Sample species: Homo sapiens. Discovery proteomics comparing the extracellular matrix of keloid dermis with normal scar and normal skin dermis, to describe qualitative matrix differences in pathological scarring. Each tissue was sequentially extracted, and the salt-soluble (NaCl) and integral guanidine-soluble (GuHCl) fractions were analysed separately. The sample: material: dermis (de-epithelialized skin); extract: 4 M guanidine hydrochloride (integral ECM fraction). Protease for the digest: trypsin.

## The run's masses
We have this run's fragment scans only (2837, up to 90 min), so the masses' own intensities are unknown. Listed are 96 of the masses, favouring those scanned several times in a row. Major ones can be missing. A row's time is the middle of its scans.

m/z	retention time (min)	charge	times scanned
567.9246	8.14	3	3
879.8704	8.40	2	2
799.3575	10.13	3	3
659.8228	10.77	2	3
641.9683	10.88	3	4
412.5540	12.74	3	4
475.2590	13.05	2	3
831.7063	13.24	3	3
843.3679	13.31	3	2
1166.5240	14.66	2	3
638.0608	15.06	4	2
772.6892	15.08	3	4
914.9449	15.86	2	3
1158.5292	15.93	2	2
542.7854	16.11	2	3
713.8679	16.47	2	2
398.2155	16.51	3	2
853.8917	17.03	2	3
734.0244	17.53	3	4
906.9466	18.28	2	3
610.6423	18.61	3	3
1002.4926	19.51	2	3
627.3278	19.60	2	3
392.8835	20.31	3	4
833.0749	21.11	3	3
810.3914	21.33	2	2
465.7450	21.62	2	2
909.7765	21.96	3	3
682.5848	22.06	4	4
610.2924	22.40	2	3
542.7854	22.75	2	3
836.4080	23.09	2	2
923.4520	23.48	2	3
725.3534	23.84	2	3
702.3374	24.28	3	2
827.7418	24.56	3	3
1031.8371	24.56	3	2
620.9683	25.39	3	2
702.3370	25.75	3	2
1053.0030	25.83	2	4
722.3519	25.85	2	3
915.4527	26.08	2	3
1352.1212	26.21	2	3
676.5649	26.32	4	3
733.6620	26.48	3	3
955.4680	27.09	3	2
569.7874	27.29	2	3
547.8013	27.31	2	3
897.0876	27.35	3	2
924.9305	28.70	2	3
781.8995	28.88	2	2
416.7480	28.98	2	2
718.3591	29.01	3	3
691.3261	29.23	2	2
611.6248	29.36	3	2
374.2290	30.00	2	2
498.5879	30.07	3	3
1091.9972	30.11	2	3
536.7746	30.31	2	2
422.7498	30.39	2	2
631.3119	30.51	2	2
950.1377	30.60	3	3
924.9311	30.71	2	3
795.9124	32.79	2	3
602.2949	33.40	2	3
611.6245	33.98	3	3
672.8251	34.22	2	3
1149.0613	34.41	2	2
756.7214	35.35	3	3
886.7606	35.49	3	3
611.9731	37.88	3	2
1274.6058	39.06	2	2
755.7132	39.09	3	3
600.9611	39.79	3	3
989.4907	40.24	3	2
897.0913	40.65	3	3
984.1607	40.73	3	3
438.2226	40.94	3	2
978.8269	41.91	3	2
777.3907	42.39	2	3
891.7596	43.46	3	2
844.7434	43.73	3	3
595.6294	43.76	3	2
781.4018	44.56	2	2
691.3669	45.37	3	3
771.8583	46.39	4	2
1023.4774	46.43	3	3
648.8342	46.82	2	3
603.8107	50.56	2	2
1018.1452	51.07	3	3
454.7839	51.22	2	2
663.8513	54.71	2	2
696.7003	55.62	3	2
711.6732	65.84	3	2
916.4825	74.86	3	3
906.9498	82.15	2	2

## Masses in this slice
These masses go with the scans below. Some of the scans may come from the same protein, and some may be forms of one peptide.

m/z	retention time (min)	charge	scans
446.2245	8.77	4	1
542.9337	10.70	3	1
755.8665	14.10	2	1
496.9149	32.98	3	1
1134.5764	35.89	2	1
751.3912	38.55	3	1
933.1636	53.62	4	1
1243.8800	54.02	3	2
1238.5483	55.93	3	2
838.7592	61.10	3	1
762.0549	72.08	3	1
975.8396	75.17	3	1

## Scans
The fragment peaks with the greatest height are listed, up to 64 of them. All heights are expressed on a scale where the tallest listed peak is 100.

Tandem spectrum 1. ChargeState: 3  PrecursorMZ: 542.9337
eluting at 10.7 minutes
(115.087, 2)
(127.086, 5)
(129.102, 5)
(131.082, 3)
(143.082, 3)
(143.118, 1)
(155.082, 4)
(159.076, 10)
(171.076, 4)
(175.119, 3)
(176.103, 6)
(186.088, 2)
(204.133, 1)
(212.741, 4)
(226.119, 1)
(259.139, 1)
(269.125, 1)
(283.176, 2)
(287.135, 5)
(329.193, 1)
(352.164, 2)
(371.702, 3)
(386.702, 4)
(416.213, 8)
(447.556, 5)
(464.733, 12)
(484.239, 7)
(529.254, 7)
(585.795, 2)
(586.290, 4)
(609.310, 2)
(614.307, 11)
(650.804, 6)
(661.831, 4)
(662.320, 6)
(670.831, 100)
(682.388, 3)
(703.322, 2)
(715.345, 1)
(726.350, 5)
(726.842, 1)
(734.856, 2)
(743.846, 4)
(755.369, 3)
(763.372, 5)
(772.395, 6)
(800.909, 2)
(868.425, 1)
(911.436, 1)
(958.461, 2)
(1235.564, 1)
Top candidate: TGQP(+15.99)GLEGERGPP(+15.99)GSR
Posterior probability: 70%
Protein: Collagen alpha-3(V) chain (COL5A3, P25940), if the peptide is right
Assigned peaks: y1+ +R at 175.12 | y6+ at 586.29 | y7++ +R at 371.70 | y9++ +GE at 464.73 | y10++ +E at 529.25 | y11++ +L at 585.80 | y12++ +G at 614.31 | y13++ +P(+15.99) at 670.83 | y13+++ at 447.56 | y14++ +Q at 734.86 | y15++ +G at 763.37 | b2+ +TG at 159.08 | b3+ +Q at 287.14 | b15++ at 726.84 | y9-NH3+ at 911.44 | y13-H2O++ at 661.83 | y13-NH3++ at 662.32 | y14-NH3++ at 726.35 | b3-H2O+ at 269.13 | a2+ at 131.08 | a3+ at 259.14 | int(GP-CO) at 127.09 | int(P(+15.99)G-CO) at 143.08 | int(GP) at 155.08 | int(P(+15.99)G) at 171.08 | int(GQ) at 186.09

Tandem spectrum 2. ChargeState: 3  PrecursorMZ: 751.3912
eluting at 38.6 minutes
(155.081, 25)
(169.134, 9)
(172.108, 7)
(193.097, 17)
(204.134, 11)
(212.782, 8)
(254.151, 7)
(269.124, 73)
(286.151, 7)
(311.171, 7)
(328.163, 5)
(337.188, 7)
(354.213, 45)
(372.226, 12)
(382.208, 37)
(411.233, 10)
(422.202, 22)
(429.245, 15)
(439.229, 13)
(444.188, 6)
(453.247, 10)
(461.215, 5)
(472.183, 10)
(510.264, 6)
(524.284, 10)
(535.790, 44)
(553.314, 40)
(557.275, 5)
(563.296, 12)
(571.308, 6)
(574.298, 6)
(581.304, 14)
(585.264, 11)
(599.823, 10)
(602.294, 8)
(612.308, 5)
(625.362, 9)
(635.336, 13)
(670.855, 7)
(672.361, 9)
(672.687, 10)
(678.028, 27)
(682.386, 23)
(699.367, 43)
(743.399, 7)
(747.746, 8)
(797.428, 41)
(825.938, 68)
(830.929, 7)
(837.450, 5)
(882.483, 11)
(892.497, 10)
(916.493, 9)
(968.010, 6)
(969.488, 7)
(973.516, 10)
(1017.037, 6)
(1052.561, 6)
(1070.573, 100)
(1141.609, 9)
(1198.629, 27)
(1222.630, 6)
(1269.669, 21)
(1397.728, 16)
Top candidate: GYPGNIGPVGAAGAPGPHGPVGPAGK
Posterior probability: 99%
Protein: Collagen alpha-2(I) chain (COL1A2, P08123)
Assigned peaks: y2+ +GK at 204.13 | y4+ +PA at 372.23 | y5+ +G at 429.25 | y7+ +PV at 625.36 | y8+ +G at 682.39 | y10+ +PH at 916.49 | y11+ +G at 973.52 | y12+ +P at 1070.57 | y12++ at 535.79 | y13+ +A at 1141.61 | y13++ at 571.31 | y14+ +G at 1198.63 | y14++ at 599.82 | y15+ +A at 1269.67 | y15++ at 635.34 | y16++ +A at 670.86 | y17+ +G at 1397.73 | y17++ at 699.37 | y19++ +PV at 797.43 | y20++ +G at 825.94 | y21++ +I at 882.48 | y23++ +GN at 968.01 | y24+++ +P at 678.03 | b6+ at 602.29 | y4-H2O+ at 354.21 | b5-NH3+ at 472.18 | b6-NH3+ at 585.26 | a2+ at 193.10 | a6+ at 574.30 | int(PG) at 155.08 | int(GPV) at 254.15 | int(PGN) at 269.12 | int(GPVG) at 311.17 | int(PGNI) at 382.21 | int(PGNIG) at 439.23 | int(PVGAAG) at 453.25

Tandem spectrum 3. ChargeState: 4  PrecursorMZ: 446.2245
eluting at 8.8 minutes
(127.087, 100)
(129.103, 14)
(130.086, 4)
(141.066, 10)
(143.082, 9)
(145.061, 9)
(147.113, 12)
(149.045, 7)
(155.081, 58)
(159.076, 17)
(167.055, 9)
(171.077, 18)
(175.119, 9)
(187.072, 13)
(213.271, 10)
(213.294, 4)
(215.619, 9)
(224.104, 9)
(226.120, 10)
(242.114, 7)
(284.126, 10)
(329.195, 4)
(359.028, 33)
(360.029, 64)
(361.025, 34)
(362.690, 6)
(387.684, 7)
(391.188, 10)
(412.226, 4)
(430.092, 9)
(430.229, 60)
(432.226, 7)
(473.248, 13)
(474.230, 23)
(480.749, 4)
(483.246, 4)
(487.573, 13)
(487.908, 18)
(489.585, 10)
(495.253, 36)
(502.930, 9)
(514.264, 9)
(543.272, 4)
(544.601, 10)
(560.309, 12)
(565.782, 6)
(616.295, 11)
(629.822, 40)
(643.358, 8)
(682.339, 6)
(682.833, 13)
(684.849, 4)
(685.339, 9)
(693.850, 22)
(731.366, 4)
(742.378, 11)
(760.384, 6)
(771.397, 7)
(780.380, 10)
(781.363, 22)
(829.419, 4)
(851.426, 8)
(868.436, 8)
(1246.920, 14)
Top candidate: no confident match

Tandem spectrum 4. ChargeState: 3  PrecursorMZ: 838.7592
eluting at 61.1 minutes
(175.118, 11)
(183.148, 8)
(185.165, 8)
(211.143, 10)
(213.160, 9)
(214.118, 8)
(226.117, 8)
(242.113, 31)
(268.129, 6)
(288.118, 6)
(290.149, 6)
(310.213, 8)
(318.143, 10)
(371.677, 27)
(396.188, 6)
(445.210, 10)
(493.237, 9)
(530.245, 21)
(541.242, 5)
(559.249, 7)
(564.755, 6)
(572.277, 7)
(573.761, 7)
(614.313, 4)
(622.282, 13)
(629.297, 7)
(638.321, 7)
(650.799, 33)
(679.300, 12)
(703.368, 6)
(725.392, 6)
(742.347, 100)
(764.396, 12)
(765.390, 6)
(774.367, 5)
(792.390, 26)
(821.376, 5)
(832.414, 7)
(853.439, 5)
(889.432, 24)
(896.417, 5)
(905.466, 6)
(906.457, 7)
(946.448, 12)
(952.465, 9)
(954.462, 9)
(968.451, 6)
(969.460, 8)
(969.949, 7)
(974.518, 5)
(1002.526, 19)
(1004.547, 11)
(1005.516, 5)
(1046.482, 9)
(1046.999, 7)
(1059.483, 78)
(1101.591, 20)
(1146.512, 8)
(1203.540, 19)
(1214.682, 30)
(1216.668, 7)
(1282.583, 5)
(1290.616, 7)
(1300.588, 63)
Top candidate: IVPLPGPP(+15.99)GAEGLPGSP(+15.99)GFP(+15.99)GPQGDR
Posterior probability: 50%
Competing matches: IVPLP(+15.99)GPPGAEGLPGSP(+15.99)GFP(+15.99)GPQGDR (20%)
Protein: Collagen alpha-1(IV) chain (COL4A1, P02462), if the peptide is right
Assigned peaks, assuming the first: y1+ +R at 175.12 | y2+ +D at 290.15 | y5+ +PQG at 572.28 | y6+ +G at 629.30 | y7+ +P(+15.99) at 742.35 | y7++ at 371.68 | y8++ +F at 445.21 | y10+ +P(+15.99)G at 1059.48 | y10++ at 530.25 | y11+ +S at 1146.51 | y11++ at 573.76 | y12+ +G at 1203.54 | y13+ +P at 1300.59 | y13++ at 650.80 | y20++ at 969.46 | y22++ +PG at 1046.48 | b2+ +IV at 213.16 | b3+ +P at 310.21 | b12+ at 1101.59 | b13+ +L at 1214.68 | y11-H2O++ at 564.76 | y13-H2O+ at 1282.58 | a2+ at 185.17 | int(PL-CO) at 183.15 | int(PL) at 211.14 | int(PQ) at 226.12 | int(P(+15.99)GA) at 242.11 | int(GPP(+15.99)) at 268.13 | int(P(+15.99)GF) at 318.14 | int(P(+15.99)GPQ) at 396.19 | int(PGPP(+15.99)GA) at 493.24 | int(PGSP(+15.99)GF) at 559.25

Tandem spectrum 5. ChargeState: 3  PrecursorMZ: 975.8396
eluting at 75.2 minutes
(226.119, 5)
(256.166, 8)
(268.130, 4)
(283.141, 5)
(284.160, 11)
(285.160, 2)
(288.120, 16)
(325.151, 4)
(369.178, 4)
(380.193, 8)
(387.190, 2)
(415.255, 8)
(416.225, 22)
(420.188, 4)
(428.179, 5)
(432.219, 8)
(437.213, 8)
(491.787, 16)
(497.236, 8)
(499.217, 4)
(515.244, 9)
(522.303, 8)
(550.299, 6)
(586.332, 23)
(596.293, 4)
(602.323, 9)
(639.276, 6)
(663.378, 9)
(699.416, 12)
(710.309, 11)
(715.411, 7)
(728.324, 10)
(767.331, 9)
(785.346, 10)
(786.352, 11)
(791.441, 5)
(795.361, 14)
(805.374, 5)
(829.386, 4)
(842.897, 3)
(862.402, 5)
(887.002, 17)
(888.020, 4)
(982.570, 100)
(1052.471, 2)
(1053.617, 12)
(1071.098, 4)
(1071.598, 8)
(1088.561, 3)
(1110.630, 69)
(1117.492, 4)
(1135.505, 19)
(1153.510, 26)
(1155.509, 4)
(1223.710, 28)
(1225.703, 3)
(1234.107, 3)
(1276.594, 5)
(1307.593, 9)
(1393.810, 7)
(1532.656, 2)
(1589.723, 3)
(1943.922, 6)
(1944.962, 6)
Top candidate: GPSGEAGTAGPP(+15.99)GTPGPQGLLGAP(+15.99)GILGLPGSR
Posterior probability: 70%
Protein: Collagen alpha-2(I) chain (COL1A2, P08123), if the peptide is right
Assigned peaks: y4+ at 416.23 | y6+ +GL at 586.33 | y7+ +L at 699.42 | y10+ +P(+15.99)GI at 982.57 | y10++ at 491.79 | y11+ +A at 1053.62 | y12+ +G at 1110.63 | y13+ +L at 1223.71 | y15+ +GL at 1393.81 | y19++ at 887.00 | y23++ at 1071.10 | b5+ at 428.18 | b6+ +A at 499.22 | b9+ +GTA at 728.32 | b10+ +G at 785.35 | b13+ +PP(+15.99)G at 1052.47 | b14+ +T at 1153.51 | b16+ +PG at 1307.59 | b19+ +PQG at 1589.72 | b23+ at 1943.92 | y6-NH3++ at 285.16 | b8-H2O+ at 639.28 | b9-H2O+ at 710.31 | b10-H2O+ at 767.33 | b14-H2O+ at 1135.51 | int(PQ) at 226.12 | int(GPP(+15.99)) at 268.13 | int(GPQ) at 283.14 | int(P(+15.99)GI) at 284.16 | int(GPP(+15.99)G) at 325.15 | int(PP(+15.99)GT) at 369.18 | int(PGPQ) at 380.19 | int(PGPQG) at 437.21 | int(PGPQGL) at 550.30 | y23++ isotope at 1071.60

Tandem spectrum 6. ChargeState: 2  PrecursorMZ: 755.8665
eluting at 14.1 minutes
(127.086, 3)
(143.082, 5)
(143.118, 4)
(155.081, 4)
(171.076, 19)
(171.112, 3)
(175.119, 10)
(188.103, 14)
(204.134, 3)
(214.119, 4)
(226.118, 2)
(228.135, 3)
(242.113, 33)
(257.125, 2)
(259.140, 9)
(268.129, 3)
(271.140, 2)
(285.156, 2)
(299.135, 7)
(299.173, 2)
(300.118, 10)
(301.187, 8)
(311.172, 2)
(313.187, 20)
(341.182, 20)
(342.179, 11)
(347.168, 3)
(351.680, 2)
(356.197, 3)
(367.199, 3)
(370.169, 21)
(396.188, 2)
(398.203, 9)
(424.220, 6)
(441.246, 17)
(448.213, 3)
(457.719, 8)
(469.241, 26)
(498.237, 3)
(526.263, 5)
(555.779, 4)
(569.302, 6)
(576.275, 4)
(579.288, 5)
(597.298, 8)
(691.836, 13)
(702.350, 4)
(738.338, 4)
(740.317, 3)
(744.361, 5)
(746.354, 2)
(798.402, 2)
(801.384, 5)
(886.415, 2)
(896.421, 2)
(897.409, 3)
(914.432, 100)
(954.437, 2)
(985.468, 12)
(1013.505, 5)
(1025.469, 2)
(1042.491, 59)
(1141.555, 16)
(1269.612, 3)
Top candidate: GAP(+15.99)GAVGAP(+15.99)GPAGATGDR
Posterior probability: 90%
Protein: Collagen alpha-2(I) chain (COL1A2, P08123)
Assigned peaks: y1+ +R at 175.12 | y3+ +GD at 347.17 | y4+ +T at 448.21 | y6+ +GA at 576.28 | y8+ +PA at 744.36 | y9+ +G at 801.38 | y10+ +P(+15.99) at 914.43 | y10++ at 457.72 | y11+ +A at 985.47 | y12+ +G at 1042.49 | y13+ +V at 1141.56 | y15+ +GA at 1269.61 | y16++ +P(+15.99) at 691.84 | b3+ +GAP(+15.99) at 242.11 | b4+ +G at 299.14 | b5+ +A at 370.17 | b6+ +V at 469.24 | b7+ +G at 526.26 | b8+ +A at 597.30 | y10-H2O+ at 896.42 | y10-NH3+ at 897.41 | y12-NH3+ at 1025.47 | b8-H2O+ at 579.29 | a3+ at 214.12 | a4+ at 271.14 | a5+ at 342.18 | a6+ at 441.25 | a8+ at 569.30 | int(GP-CO) at 127.09 | int(P(+15.99)G-CO) at 143.08 | int(AV-CO) at 143.12 | int(GP) at 155.08 | int(P(+15.99)G) at 171.08 | int(AV) at 171.11 | int(GPA) at 226.12 | int(GAV) at 228.14 | int(P(+15.99)GP) at 268.13 | int(GAVG) at 285.16 | int(AVGA) at 299.17 | int(P(+15.99)GAV) at 341.18 | int(P(+15.99)GPAG) at 396.19 | int(P(+15.99)GAVG) at 398.20

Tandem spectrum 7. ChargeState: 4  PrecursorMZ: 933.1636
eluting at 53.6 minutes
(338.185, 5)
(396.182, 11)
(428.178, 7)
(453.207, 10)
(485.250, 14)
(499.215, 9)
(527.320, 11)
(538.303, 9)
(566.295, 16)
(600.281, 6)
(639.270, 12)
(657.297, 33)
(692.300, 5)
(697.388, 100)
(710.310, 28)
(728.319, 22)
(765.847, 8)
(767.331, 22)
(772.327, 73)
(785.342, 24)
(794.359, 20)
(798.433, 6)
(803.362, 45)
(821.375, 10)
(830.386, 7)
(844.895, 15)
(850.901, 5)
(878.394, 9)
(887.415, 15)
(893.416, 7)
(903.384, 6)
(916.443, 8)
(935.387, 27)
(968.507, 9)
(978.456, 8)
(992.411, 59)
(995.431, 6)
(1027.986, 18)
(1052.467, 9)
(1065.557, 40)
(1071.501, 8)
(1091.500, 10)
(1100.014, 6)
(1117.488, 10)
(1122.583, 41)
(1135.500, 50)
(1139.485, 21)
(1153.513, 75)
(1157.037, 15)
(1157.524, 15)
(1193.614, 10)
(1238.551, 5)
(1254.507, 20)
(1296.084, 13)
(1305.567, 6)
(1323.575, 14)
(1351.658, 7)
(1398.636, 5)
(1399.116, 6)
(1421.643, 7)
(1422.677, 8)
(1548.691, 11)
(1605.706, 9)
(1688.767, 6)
Top candidate: GPQGHQGPAGPP(+15.99)GPP(+15.99)GPP(+15.99)GPP(+15.99)GVSGGGYDFGYDGDFYR
Posterior probability: 55%
Competing matches: GPQGHQGPAGP(+15.99)P(+15.99)GPPGPP(+15.99)GPP(+15.99)GVSGGGYDFGYDGDFYR (5%)
Protein: Collagen alpha-2(I) chain (COL1A2, P08123), if the peptide is right
Assigned peaks, assuming the first: y2+ +YR at 338.19 | y3+ +F at 485.25 | y4+ +D at 600.28 | y5+ +G at 657.30 | y6+ +D at 772.33 | y7+ +Y at 935.39 | y8+ +G at 992.41 | y9+ +F at 1139.49 | y10+ +D at 1254.51 | b9+ at 830.39 | b10+ +G at 887.42 | b16+ at 1421.64 | b19+ +PP(+15.99)G at 1688.77 | b19++ at 844.90 | b20++ +P at 893.42 | b22++ +P(+15.99)G at 978.46 | b23++ +V at 1027.99 | b24++ +S at 1071.50 | b25++ +G at 1100.01 | b27++ +GG at 1157.04 | b28++ +Y at 1238.55 | b29++ +D at 1296.08 | b25-NH3++ at 1091.50

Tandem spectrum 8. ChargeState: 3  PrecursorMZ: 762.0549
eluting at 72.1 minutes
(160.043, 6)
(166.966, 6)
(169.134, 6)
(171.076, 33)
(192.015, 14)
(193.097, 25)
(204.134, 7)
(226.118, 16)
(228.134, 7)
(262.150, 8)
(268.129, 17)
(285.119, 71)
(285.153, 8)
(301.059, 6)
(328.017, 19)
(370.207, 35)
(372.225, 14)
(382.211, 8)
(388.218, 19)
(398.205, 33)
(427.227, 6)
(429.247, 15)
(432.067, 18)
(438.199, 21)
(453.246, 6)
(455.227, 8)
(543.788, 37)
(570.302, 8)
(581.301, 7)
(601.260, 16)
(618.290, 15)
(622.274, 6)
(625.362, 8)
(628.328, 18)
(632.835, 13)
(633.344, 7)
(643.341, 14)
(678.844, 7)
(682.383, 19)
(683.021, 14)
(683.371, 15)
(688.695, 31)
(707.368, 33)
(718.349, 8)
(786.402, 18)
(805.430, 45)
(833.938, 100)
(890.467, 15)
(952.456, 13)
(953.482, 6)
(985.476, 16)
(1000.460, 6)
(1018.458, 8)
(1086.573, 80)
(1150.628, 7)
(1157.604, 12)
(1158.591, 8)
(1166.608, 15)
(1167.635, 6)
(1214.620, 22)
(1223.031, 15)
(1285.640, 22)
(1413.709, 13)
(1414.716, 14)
Relative to scan 2, this peptide measures about 31.99 Da heavier. Shared peaks include that scan's y2+, y4+, y5+, y7+ and y8+. Shifted by that mass, divided by the ion's charge: that scan's y24+++ to 688.70.
Top candidate: GYP(+15.99)GNIGPVGAAGAP(+15.99)GPHGPVGPAGK
Posterior probability: 70%
Protein: Collagen alpha-2(I) chain (COL1A2, P08123), if the peptide is right
Assigned peaks: y2+ +GK at 204.13 | y4+ +PA at 372.23 | y5+ +G at 429.25 | y7+ +PV at 625.36 | y8+ +G at 682.38 | y12+ at 1086.57 | y12++ at 543.79 | y13+ +A at 1157.60 | y14+ +G at 1214.62 | y15+ +A at 1285.64 | y15++ at 643.34 | y16++ +A at 678.84 | y17+ +G at 1413.71 | y17++ at 707.37 | y19++ +PV at 805.43 | y20++ +G at 833.94 | y21++ +I at 890.47 | y24+++ +P(+15.99)GN at 688.70 | b6+ at 618.29 | b6-NH3+ at 601.26 | a2+ at 193.10 | int(P(+15.99)G) at 171.08 | int(GPA) at 226.12 | int(NI) at 228.13 | int(P(+15.99)GP) at 268.13 | int(P(+15.99)GN) at 285.12 | int(GNI) at 285.15 | int(NIGP) at 382.21 | int(P(+15.99)GNI) at 398.21 | int(PVGAAG) at 453.25 | int(P(+15.99)GNIG) at 455.23 | y17+ isotope at 1414.72

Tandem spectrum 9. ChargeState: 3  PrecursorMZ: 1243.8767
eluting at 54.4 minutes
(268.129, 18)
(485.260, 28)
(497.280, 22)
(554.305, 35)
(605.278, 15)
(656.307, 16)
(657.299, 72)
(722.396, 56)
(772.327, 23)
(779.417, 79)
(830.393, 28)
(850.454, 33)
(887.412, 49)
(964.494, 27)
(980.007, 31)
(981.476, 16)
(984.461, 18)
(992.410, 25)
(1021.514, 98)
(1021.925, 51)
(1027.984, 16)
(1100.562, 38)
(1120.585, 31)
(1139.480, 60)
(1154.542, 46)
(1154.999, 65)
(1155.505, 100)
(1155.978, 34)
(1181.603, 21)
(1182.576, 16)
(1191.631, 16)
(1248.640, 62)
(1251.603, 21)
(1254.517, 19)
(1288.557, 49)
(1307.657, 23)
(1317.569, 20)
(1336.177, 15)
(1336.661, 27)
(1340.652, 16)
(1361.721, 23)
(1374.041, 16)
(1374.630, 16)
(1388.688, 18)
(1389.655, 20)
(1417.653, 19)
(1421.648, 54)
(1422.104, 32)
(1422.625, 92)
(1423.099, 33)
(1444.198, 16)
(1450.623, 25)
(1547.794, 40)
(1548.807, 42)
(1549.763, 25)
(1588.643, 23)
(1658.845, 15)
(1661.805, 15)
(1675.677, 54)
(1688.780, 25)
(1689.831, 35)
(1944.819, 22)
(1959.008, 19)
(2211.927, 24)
Top candidate: GPQGHQGPAGPP(+15.99)GPP(+15.99)GPP(+15.99)GPP(+15.99)GVSGGGYDFGYDGDFYR
Posterior probability: 40%
Protein: Collagen alpha-2(I) chain (COL1A2, P08123), if the peptide is right
Assigned peaks: y3+ +FYR at 485.26 | y5+ +GD at 657.30 | y6+ +D at 772.33 | y8+ +GY at 992.41 | y9+ +F at 1139.48 | y10+ +D at 1254.52 | y14+ at 1588.64 | y15+ +S at 1675.68 | y18+ +P(+15.99)GV at 1944.82 | y21+ +P(+15.99)GP at 2211.93 | y22++ +P at 1155.00 | y25++ +PP(+15.99)G at 1288.56 | y28++ +PP(+15.99)G at 1422.10 | y29++ +G at 1450.62 | b6+ at 605.28 | b9+ +GPA at 830.39 | b10+ +G at 887.41 | b11+ +P at 984.46 | b13+ +P(+15.99)G at 1154.54 | b14+ +P at 1251.60 | b16+ +P(+15.99)G at 1421.65 | b19+ +PP(+15.99)G at 1688.78 | b23++ at 1027.98 | int(GPP(+15.99)) at 268.13 | y22++ isotope at 1155.51

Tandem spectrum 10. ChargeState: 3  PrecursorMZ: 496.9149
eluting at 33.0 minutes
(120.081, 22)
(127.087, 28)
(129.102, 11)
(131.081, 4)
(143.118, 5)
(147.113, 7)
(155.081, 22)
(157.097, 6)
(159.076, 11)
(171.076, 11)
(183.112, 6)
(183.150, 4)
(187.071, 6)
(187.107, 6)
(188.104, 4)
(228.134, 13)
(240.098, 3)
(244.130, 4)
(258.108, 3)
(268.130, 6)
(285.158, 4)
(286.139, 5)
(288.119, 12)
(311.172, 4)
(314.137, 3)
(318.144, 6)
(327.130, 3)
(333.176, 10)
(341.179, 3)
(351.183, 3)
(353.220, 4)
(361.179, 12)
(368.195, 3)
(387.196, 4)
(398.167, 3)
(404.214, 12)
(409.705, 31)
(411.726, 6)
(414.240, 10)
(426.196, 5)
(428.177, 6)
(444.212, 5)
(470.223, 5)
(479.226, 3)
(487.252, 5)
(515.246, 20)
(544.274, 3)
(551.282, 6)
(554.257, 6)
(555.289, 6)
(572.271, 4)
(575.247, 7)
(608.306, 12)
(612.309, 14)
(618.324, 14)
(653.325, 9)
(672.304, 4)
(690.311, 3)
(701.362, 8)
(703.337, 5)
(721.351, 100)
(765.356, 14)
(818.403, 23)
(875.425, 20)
Top candidate: TGEVGAVGPP(+15.99)GFAGEK
Posterior probability: 90%
Protein: Collagen alpha-2(I) chain (COL1A2, P08123)
Assigned peaks: y1+ +K at 147.11 | y3+ +GE at 333.18 | y4+ +A at 404.21 | y5+ +F at 551.28 | y6+ +G at 608.31 | y7+ +P(+15.99) at 721.35 | y7++ at 361.18 | y8+ +P at 818.40 | y8++ at 409.71 | y9+ +G at 875.43 | b2+ +TG at 159.08 | b3+ +E at 288.12 | b5+ +VG at 444.21 | b6+ +A at 515.25 | y1-H2O+ at 129.10 | y7-H2O+ at 703.34 | b5-H2O+ at 426.20 | b8-H2O+ at 653.33 | a2+ at 131.08 | a6+ at 487.25 | int(GP-CO) at 127.09 | int(GP) at 155.08 | int(VG) at 157.10 | int(P(+15.99)G) at 171.08 | int(GE) at 187.07 | int(VGA) at 228.13 | int(AGE-H2O) at 240.10 | int(AGE) at 258.11 | int(GPP(+15.99)) at 268.13 | int(GAVG) at 285.16 | int(GEV) at 286.14 | int(P(+15.99)GF) at 318.14 | int(P(+15.99)GFAGE) at 575.25 | Imm-F at 120.08

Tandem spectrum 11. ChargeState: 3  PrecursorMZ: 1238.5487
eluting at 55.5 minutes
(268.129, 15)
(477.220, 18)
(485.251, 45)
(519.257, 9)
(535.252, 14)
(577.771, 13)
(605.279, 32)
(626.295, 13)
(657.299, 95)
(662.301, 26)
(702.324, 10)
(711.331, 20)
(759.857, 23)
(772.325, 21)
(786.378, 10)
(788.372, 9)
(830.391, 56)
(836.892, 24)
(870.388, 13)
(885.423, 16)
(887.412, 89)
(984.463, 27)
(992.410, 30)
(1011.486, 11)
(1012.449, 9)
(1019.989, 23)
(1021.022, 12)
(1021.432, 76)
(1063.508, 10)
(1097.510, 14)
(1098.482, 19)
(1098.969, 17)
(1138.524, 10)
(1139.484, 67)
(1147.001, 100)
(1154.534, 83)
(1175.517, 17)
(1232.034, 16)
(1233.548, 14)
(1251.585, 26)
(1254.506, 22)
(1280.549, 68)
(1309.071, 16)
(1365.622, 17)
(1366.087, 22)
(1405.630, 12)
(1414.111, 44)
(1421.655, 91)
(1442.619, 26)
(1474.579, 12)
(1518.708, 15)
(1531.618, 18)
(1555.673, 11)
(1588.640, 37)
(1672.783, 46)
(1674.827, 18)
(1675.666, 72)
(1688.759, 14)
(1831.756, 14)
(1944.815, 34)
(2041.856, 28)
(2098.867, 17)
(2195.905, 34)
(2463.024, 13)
Top candidate: GPQGHQGPAGPP(+15.99)GPP(+15.99)GPPGPP(+15.99)GVSGGGYDFGYDGDFYR
Posterior probability: 90%
Protein: Collagen alpha-2(I) chain (COL1A2, P08123)
Assigned peaks: y3+ +FYR at 485.25 | y5+ +GD at 657.30 | y6+ +D at 772.33 | y8+ +GY at 992.41 | y9+ +F at 1139.48 | y10+ +D at 1254.51 | y12+ +GY at 1474.58 | y13+ +G at 1531.62 | y14+ +G at 1588.64 | y15+ +S at 1675.67 | y17+ +GV at 1831.76 | y18+ +P(+15.99) at 1944.82 | y19+ +P at 2041.86 | y19++ at 1021.43 | y20+ +G at 2098.87 | y22++ +PP at 1147.00 | y23++ +G at 1175.52 | y24++ +P(+15.99) at 1232.03 | y25++ +P at 1280.55 | y26++ +G at 1309.07 | y28++ +PP(+15.99) at 1414.11 | y29++ +G at 1442.62 | b5+ at 477.22 | b6+ +Q at 605.28 | b7+ +G at 662.30 | b9+ +PA at 830.39 | b10+ +G at 887.41 | b11+ +P at 984.46 | b12+ +P(+15.99) at 1097.51 | b13+ +G at 1154.53 | b13++ at 577.77 | b14+ +P at 1251.59 | b14++ at 626.30 | b16+ +P(+15.99)G at 1421.66 | b16++ at 711.33 | b17+ +P at 1518.71 | b17++ at 759.86 | b19+ +PG at 1672.78 | b19++ at 836.89 | b20++ +P at 885.42 | b23++ +P(+15.99)GV at 1019.99 | b24++ +S at 1063.51 | b10-NH3+ at 870.39 | b16-H2O++ at 702.32 | b23-NH3++ at 1011.49 | int(GPP(+15.99)) at 268.13 | int(PP(+15.99)GPPG) at 519.26 | int(PP(+15.99)GPP(+15.99)G) at 535.25

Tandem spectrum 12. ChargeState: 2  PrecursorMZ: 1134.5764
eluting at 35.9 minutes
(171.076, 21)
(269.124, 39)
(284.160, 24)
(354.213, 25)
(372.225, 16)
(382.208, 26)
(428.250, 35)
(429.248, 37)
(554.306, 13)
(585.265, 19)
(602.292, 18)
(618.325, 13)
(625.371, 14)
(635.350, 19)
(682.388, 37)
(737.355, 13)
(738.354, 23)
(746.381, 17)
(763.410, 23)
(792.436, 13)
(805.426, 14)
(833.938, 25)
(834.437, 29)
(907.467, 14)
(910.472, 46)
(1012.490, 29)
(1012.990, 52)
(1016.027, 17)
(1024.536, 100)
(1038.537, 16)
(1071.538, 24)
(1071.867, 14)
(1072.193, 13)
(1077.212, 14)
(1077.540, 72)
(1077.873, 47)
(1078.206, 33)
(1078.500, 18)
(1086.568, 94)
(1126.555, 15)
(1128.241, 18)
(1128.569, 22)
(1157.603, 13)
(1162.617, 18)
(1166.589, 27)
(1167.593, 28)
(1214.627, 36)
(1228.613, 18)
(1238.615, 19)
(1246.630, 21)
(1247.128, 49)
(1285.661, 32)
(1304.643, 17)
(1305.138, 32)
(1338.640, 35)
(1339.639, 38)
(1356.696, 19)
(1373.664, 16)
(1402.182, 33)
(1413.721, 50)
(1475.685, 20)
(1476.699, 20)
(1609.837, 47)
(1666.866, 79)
Against scan 2, the neutral mass is about 15.99 Da heavier. Recurring here: that scan's b6+, y4+, y5+, y7+ and y8+. Moved by the same mass: scan 2's y12+ to 1086.57, y13+ to 1157.60, y14+ to 1214.63, y15+ to 1285.66, y17+ to 1413.72.
Top candidate: GYPGNIGPVGAAGAP(+15.99)GPHGPVGPAGK
Posterior probability: 65%
Competing matches: GYPGNIGPVGAAGAPGP(+15.99)HGPVGPAGK (5%)
Protein: Collagen alpha-2(I) chain (COL1A2, P08123), if the peptide is right
Assigned peaks, assuming the first: y4+ at 372.23 | y5+ +G at 429.25 | y7+ +PV at 625.37 | y8+ +G at 682.39 | y12+ at 1086.57 | y13+ +A at 1157.60 | y14+ +G at 1214.63 | y15+ +A at 1285.66 | y16+ +A at 1356.70 | y17+ +G at 1413.72 | y19+ +PV at 1609.84 | y19++ at 805.43 | y20+ +G at 1666.87 | y20++ at 833.94 | y24++ at 1024.54 | b6+ at 602.29 | y4-H2O+ at 354.21 | y24-NH3++ at 1016.03 | b6-NH3+ at 585.27 | b8-H2O+ at 738.35 | int(PGN) at 269.12 | int(PGNI) at 382.21 | y20++ isotope at 834.44

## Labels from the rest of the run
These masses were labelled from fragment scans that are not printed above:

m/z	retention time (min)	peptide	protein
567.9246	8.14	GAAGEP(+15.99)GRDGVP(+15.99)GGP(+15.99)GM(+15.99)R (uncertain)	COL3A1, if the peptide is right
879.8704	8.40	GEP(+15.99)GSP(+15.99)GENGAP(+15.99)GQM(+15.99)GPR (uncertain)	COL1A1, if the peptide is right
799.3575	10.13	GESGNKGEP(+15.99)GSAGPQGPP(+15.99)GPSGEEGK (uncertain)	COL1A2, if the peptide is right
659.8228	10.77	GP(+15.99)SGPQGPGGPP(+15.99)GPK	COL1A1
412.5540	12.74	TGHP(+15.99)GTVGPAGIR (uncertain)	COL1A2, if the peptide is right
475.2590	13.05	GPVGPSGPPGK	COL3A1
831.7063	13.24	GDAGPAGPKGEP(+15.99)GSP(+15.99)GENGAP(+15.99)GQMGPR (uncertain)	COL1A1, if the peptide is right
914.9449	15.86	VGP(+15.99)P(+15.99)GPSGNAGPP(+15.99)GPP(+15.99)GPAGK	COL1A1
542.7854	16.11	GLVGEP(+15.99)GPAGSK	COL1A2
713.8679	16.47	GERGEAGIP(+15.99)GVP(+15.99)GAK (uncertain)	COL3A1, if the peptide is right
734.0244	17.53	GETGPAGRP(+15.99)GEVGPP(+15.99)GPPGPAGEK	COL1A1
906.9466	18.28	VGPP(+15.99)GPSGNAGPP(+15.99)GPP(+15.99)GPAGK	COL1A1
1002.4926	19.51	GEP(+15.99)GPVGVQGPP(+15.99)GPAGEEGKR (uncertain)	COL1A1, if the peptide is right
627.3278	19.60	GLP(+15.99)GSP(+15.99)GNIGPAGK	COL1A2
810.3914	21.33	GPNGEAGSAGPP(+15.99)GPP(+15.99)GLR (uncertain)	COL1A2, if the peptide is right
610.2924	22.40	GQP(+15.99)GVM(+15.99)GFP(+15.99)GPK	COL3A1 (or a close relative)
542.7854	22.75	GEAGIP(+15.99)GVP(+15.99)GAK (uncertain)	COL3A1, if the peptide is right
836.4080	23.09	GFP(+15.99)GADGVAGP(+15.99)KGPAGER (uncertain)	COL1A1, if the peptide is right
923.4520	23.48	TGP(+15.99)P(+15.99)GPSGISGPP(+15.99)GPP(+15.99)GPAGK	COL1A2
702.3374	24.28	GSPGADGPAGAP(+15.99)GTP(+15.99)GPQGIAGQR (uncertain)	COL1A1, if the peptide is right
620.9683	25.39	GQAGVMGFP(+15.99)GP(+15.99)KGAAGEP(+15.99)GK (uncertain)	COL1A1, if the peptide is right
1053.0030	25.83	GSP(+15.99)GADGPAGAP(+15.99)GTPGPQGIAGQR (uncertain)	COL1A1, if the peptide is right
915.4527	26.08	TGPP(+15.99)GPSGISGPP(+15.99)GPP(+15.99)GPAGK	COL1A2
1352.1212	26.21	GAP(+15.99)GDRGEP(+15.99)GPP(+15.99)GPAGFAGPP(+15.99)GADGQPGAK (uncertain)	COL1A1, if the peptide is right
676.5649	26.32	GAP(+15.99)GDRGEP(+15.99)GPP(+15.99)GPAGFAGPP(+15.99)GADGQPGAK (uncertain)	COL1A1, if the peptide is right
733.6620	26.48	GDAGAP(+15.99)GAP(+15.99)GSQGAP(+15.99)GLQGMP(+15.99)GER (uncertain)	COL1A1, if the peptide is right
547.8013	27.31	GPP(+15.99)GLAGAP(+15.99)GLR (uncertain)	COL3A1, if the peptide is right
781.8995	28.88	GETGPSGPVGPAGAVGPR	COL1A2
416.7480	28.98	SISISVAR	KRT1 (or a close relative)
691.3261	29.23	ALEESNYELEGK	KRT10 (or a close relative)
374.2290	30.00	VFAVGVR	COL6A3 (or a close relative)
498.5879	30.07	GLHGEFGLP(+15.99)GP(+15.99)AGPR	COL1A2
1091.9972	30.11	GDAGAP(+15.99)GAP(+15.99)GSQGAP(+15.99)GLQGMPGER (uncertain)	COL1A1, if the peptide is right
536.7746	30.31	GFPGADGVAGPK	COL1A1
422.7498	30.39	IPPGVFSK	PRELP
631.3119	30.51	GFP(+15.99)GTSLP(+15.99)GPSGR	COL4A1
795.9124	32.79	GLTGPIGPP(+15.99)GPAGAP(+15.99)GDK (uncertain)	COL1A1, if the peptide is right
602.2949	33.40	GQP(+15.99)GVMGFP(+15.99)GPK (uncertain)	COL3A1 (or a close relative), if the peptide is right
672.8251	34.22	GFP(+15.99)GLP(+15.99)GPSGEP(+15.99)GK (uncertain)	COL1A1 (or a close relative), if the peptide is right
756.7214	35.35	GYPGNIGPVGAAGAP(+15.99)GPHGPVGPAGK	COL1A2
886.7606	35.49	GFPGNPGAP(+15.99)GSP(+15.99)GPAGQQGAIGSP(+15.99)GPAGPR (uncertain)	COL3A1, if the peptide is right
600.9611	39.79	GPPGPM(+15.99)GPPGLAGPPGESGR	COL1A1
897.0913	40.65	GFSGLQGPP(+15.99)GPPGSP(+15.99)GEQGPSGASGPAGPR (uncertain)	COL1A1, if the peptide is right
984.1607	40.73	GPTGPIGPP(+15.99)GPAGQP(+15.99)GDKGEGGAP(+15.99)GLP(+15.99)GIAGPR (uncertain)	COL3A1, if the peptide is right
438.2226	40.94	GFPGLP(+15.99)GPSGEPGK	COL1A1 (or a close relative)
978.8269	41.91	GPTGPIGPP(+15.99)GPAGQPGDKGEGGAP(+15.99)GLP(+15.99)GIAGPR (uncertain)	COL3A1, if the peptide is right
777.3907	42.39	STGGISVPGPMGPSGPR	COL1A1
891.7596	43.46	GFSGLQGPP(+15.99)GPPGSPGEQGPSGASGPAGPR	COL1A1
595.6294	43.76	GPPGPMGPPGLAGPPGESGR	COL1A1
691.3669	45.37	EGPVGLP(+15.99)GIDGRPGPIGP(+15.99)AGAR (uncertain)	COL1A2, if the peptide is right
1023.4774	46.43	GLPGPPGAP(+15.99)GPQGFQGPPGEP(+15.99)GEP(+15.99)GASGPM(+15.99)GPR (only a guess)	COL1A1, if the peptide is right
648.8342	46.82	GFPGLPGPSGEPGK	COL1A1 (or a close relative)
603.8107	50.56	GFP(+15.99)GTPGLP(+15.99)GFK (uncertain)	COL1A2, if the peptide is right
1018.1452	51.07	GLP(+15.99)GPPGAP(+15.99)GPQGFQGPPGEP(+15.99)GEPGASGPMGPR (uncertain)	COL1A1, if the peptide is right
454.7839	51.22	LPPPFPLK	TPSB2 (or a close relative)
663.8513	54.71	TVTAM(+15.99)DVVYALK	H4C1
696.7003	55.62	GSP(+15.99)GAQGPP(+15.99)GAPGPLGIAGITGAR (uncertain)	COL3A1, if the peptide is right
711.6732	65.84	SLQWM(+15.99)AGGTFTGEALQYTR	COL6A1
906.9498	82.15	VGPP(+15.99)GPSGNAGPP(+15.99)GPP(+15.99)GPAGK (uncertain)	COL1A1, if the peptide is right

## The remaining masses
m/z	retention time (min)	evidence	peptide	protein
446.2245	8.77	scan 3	unassigned	-
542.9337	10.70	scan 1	TGQP(+15.99)GLEGERGPP(+15.99)GSR (uncertain)	COL5A3, if the peptide is right
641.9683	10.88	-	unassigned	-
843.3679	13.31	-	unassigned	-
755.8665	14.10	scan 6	GAP(+15.99)GAVGAP(+15.99)GPAGATGDR	COL1A2
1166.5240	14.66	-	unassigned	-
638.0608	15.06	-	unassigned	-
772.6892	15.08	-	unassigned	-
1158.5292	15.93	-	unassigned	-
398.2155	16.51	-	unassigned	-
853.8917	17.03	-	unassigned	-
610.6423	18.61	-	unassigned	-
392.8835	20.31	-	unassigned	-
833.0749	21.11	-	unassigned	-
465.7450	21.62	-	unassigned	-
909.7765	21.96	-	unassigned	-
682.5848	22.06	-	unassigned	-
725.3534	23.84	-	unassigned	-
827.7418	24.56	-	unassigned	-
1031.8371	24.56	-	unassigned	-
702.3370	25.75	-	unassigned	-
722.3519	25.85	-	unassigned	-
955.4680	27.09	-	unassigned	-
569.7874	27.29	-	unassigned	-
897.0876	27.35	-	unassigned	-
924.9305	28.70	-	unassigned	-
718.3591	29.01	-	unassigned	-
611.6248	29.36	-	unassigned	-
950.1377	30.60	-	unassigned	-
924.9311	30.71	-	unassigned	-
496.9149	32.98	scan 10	TGEVGAVGPP(+15.99)GFAGEK	COL1A2
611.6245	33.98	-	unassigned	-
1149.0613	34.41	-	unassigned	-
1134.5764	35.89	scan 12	GYPGNIGPVGAAGAP(+15.99)GPHGPVGPAGK (uncertain)	COL1A2, if the peptide is right
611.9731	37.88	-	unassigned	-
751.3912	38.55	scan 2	GYPGNIGPVGAAGAPGPHGPVGPAGK	COL1A2
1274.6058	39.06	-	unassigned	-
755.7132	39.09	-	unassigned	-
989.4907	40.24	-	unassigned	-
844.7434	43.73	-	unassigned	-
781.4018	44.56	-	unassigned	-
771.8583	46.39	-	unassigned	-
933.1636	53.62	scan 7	GPQGHQGPAGPP(+15.99)GPP(+15.99)GPP(+15.99)GPP(+15.99)GVSGGGYDFGYDGDFYR (uncertain)	COL1A2, if the peptide is right
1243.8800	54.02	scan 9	GPQGHQGPAGPP(+15.99)GPP(+15.99)GPP(+15.99)GPP(+15.99)GVSGGGYDFGYDGDFYR (only a guess)	COL1A2, if the peptide is right
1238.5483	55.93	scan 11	GPQGHQGPAGPP(+15.99)GPP(+15.99)GPPGPP(+15.99)GVSGGGYDFGYDGDFYR	COL1A2
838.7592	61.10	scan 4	IVPLPGPP(+15.99)GAEGLPGSP(+15.99)GFP(+15.99)GPQGDR (uncertain)	COL4A1, if the peptide is right
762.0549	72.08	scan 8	GYP(+15.99)GNIGPVGAAGAP(+15.99)GPHGPVGPAGK (uncertain)	COL1A2, if the peptide is right
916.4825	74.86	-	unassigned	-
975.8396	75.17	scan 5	GPSGEAGTAGPP(+15.99)GTPGPQGLLGAP(+15.99)GILGLPGSR (uncertain)	COL1A2, if the peptide is right

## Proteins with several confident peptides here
- Scans 2, 6, 10 and 11: 4 peptides of Collagen alpha-2(I) chain (COL1A2, P08123). These scans cover residues 676-693, 831-846, 949-974 and 1081-1118 of its 1366 residues. Scans 5, 7, 8, 9 and 12 may belong here too.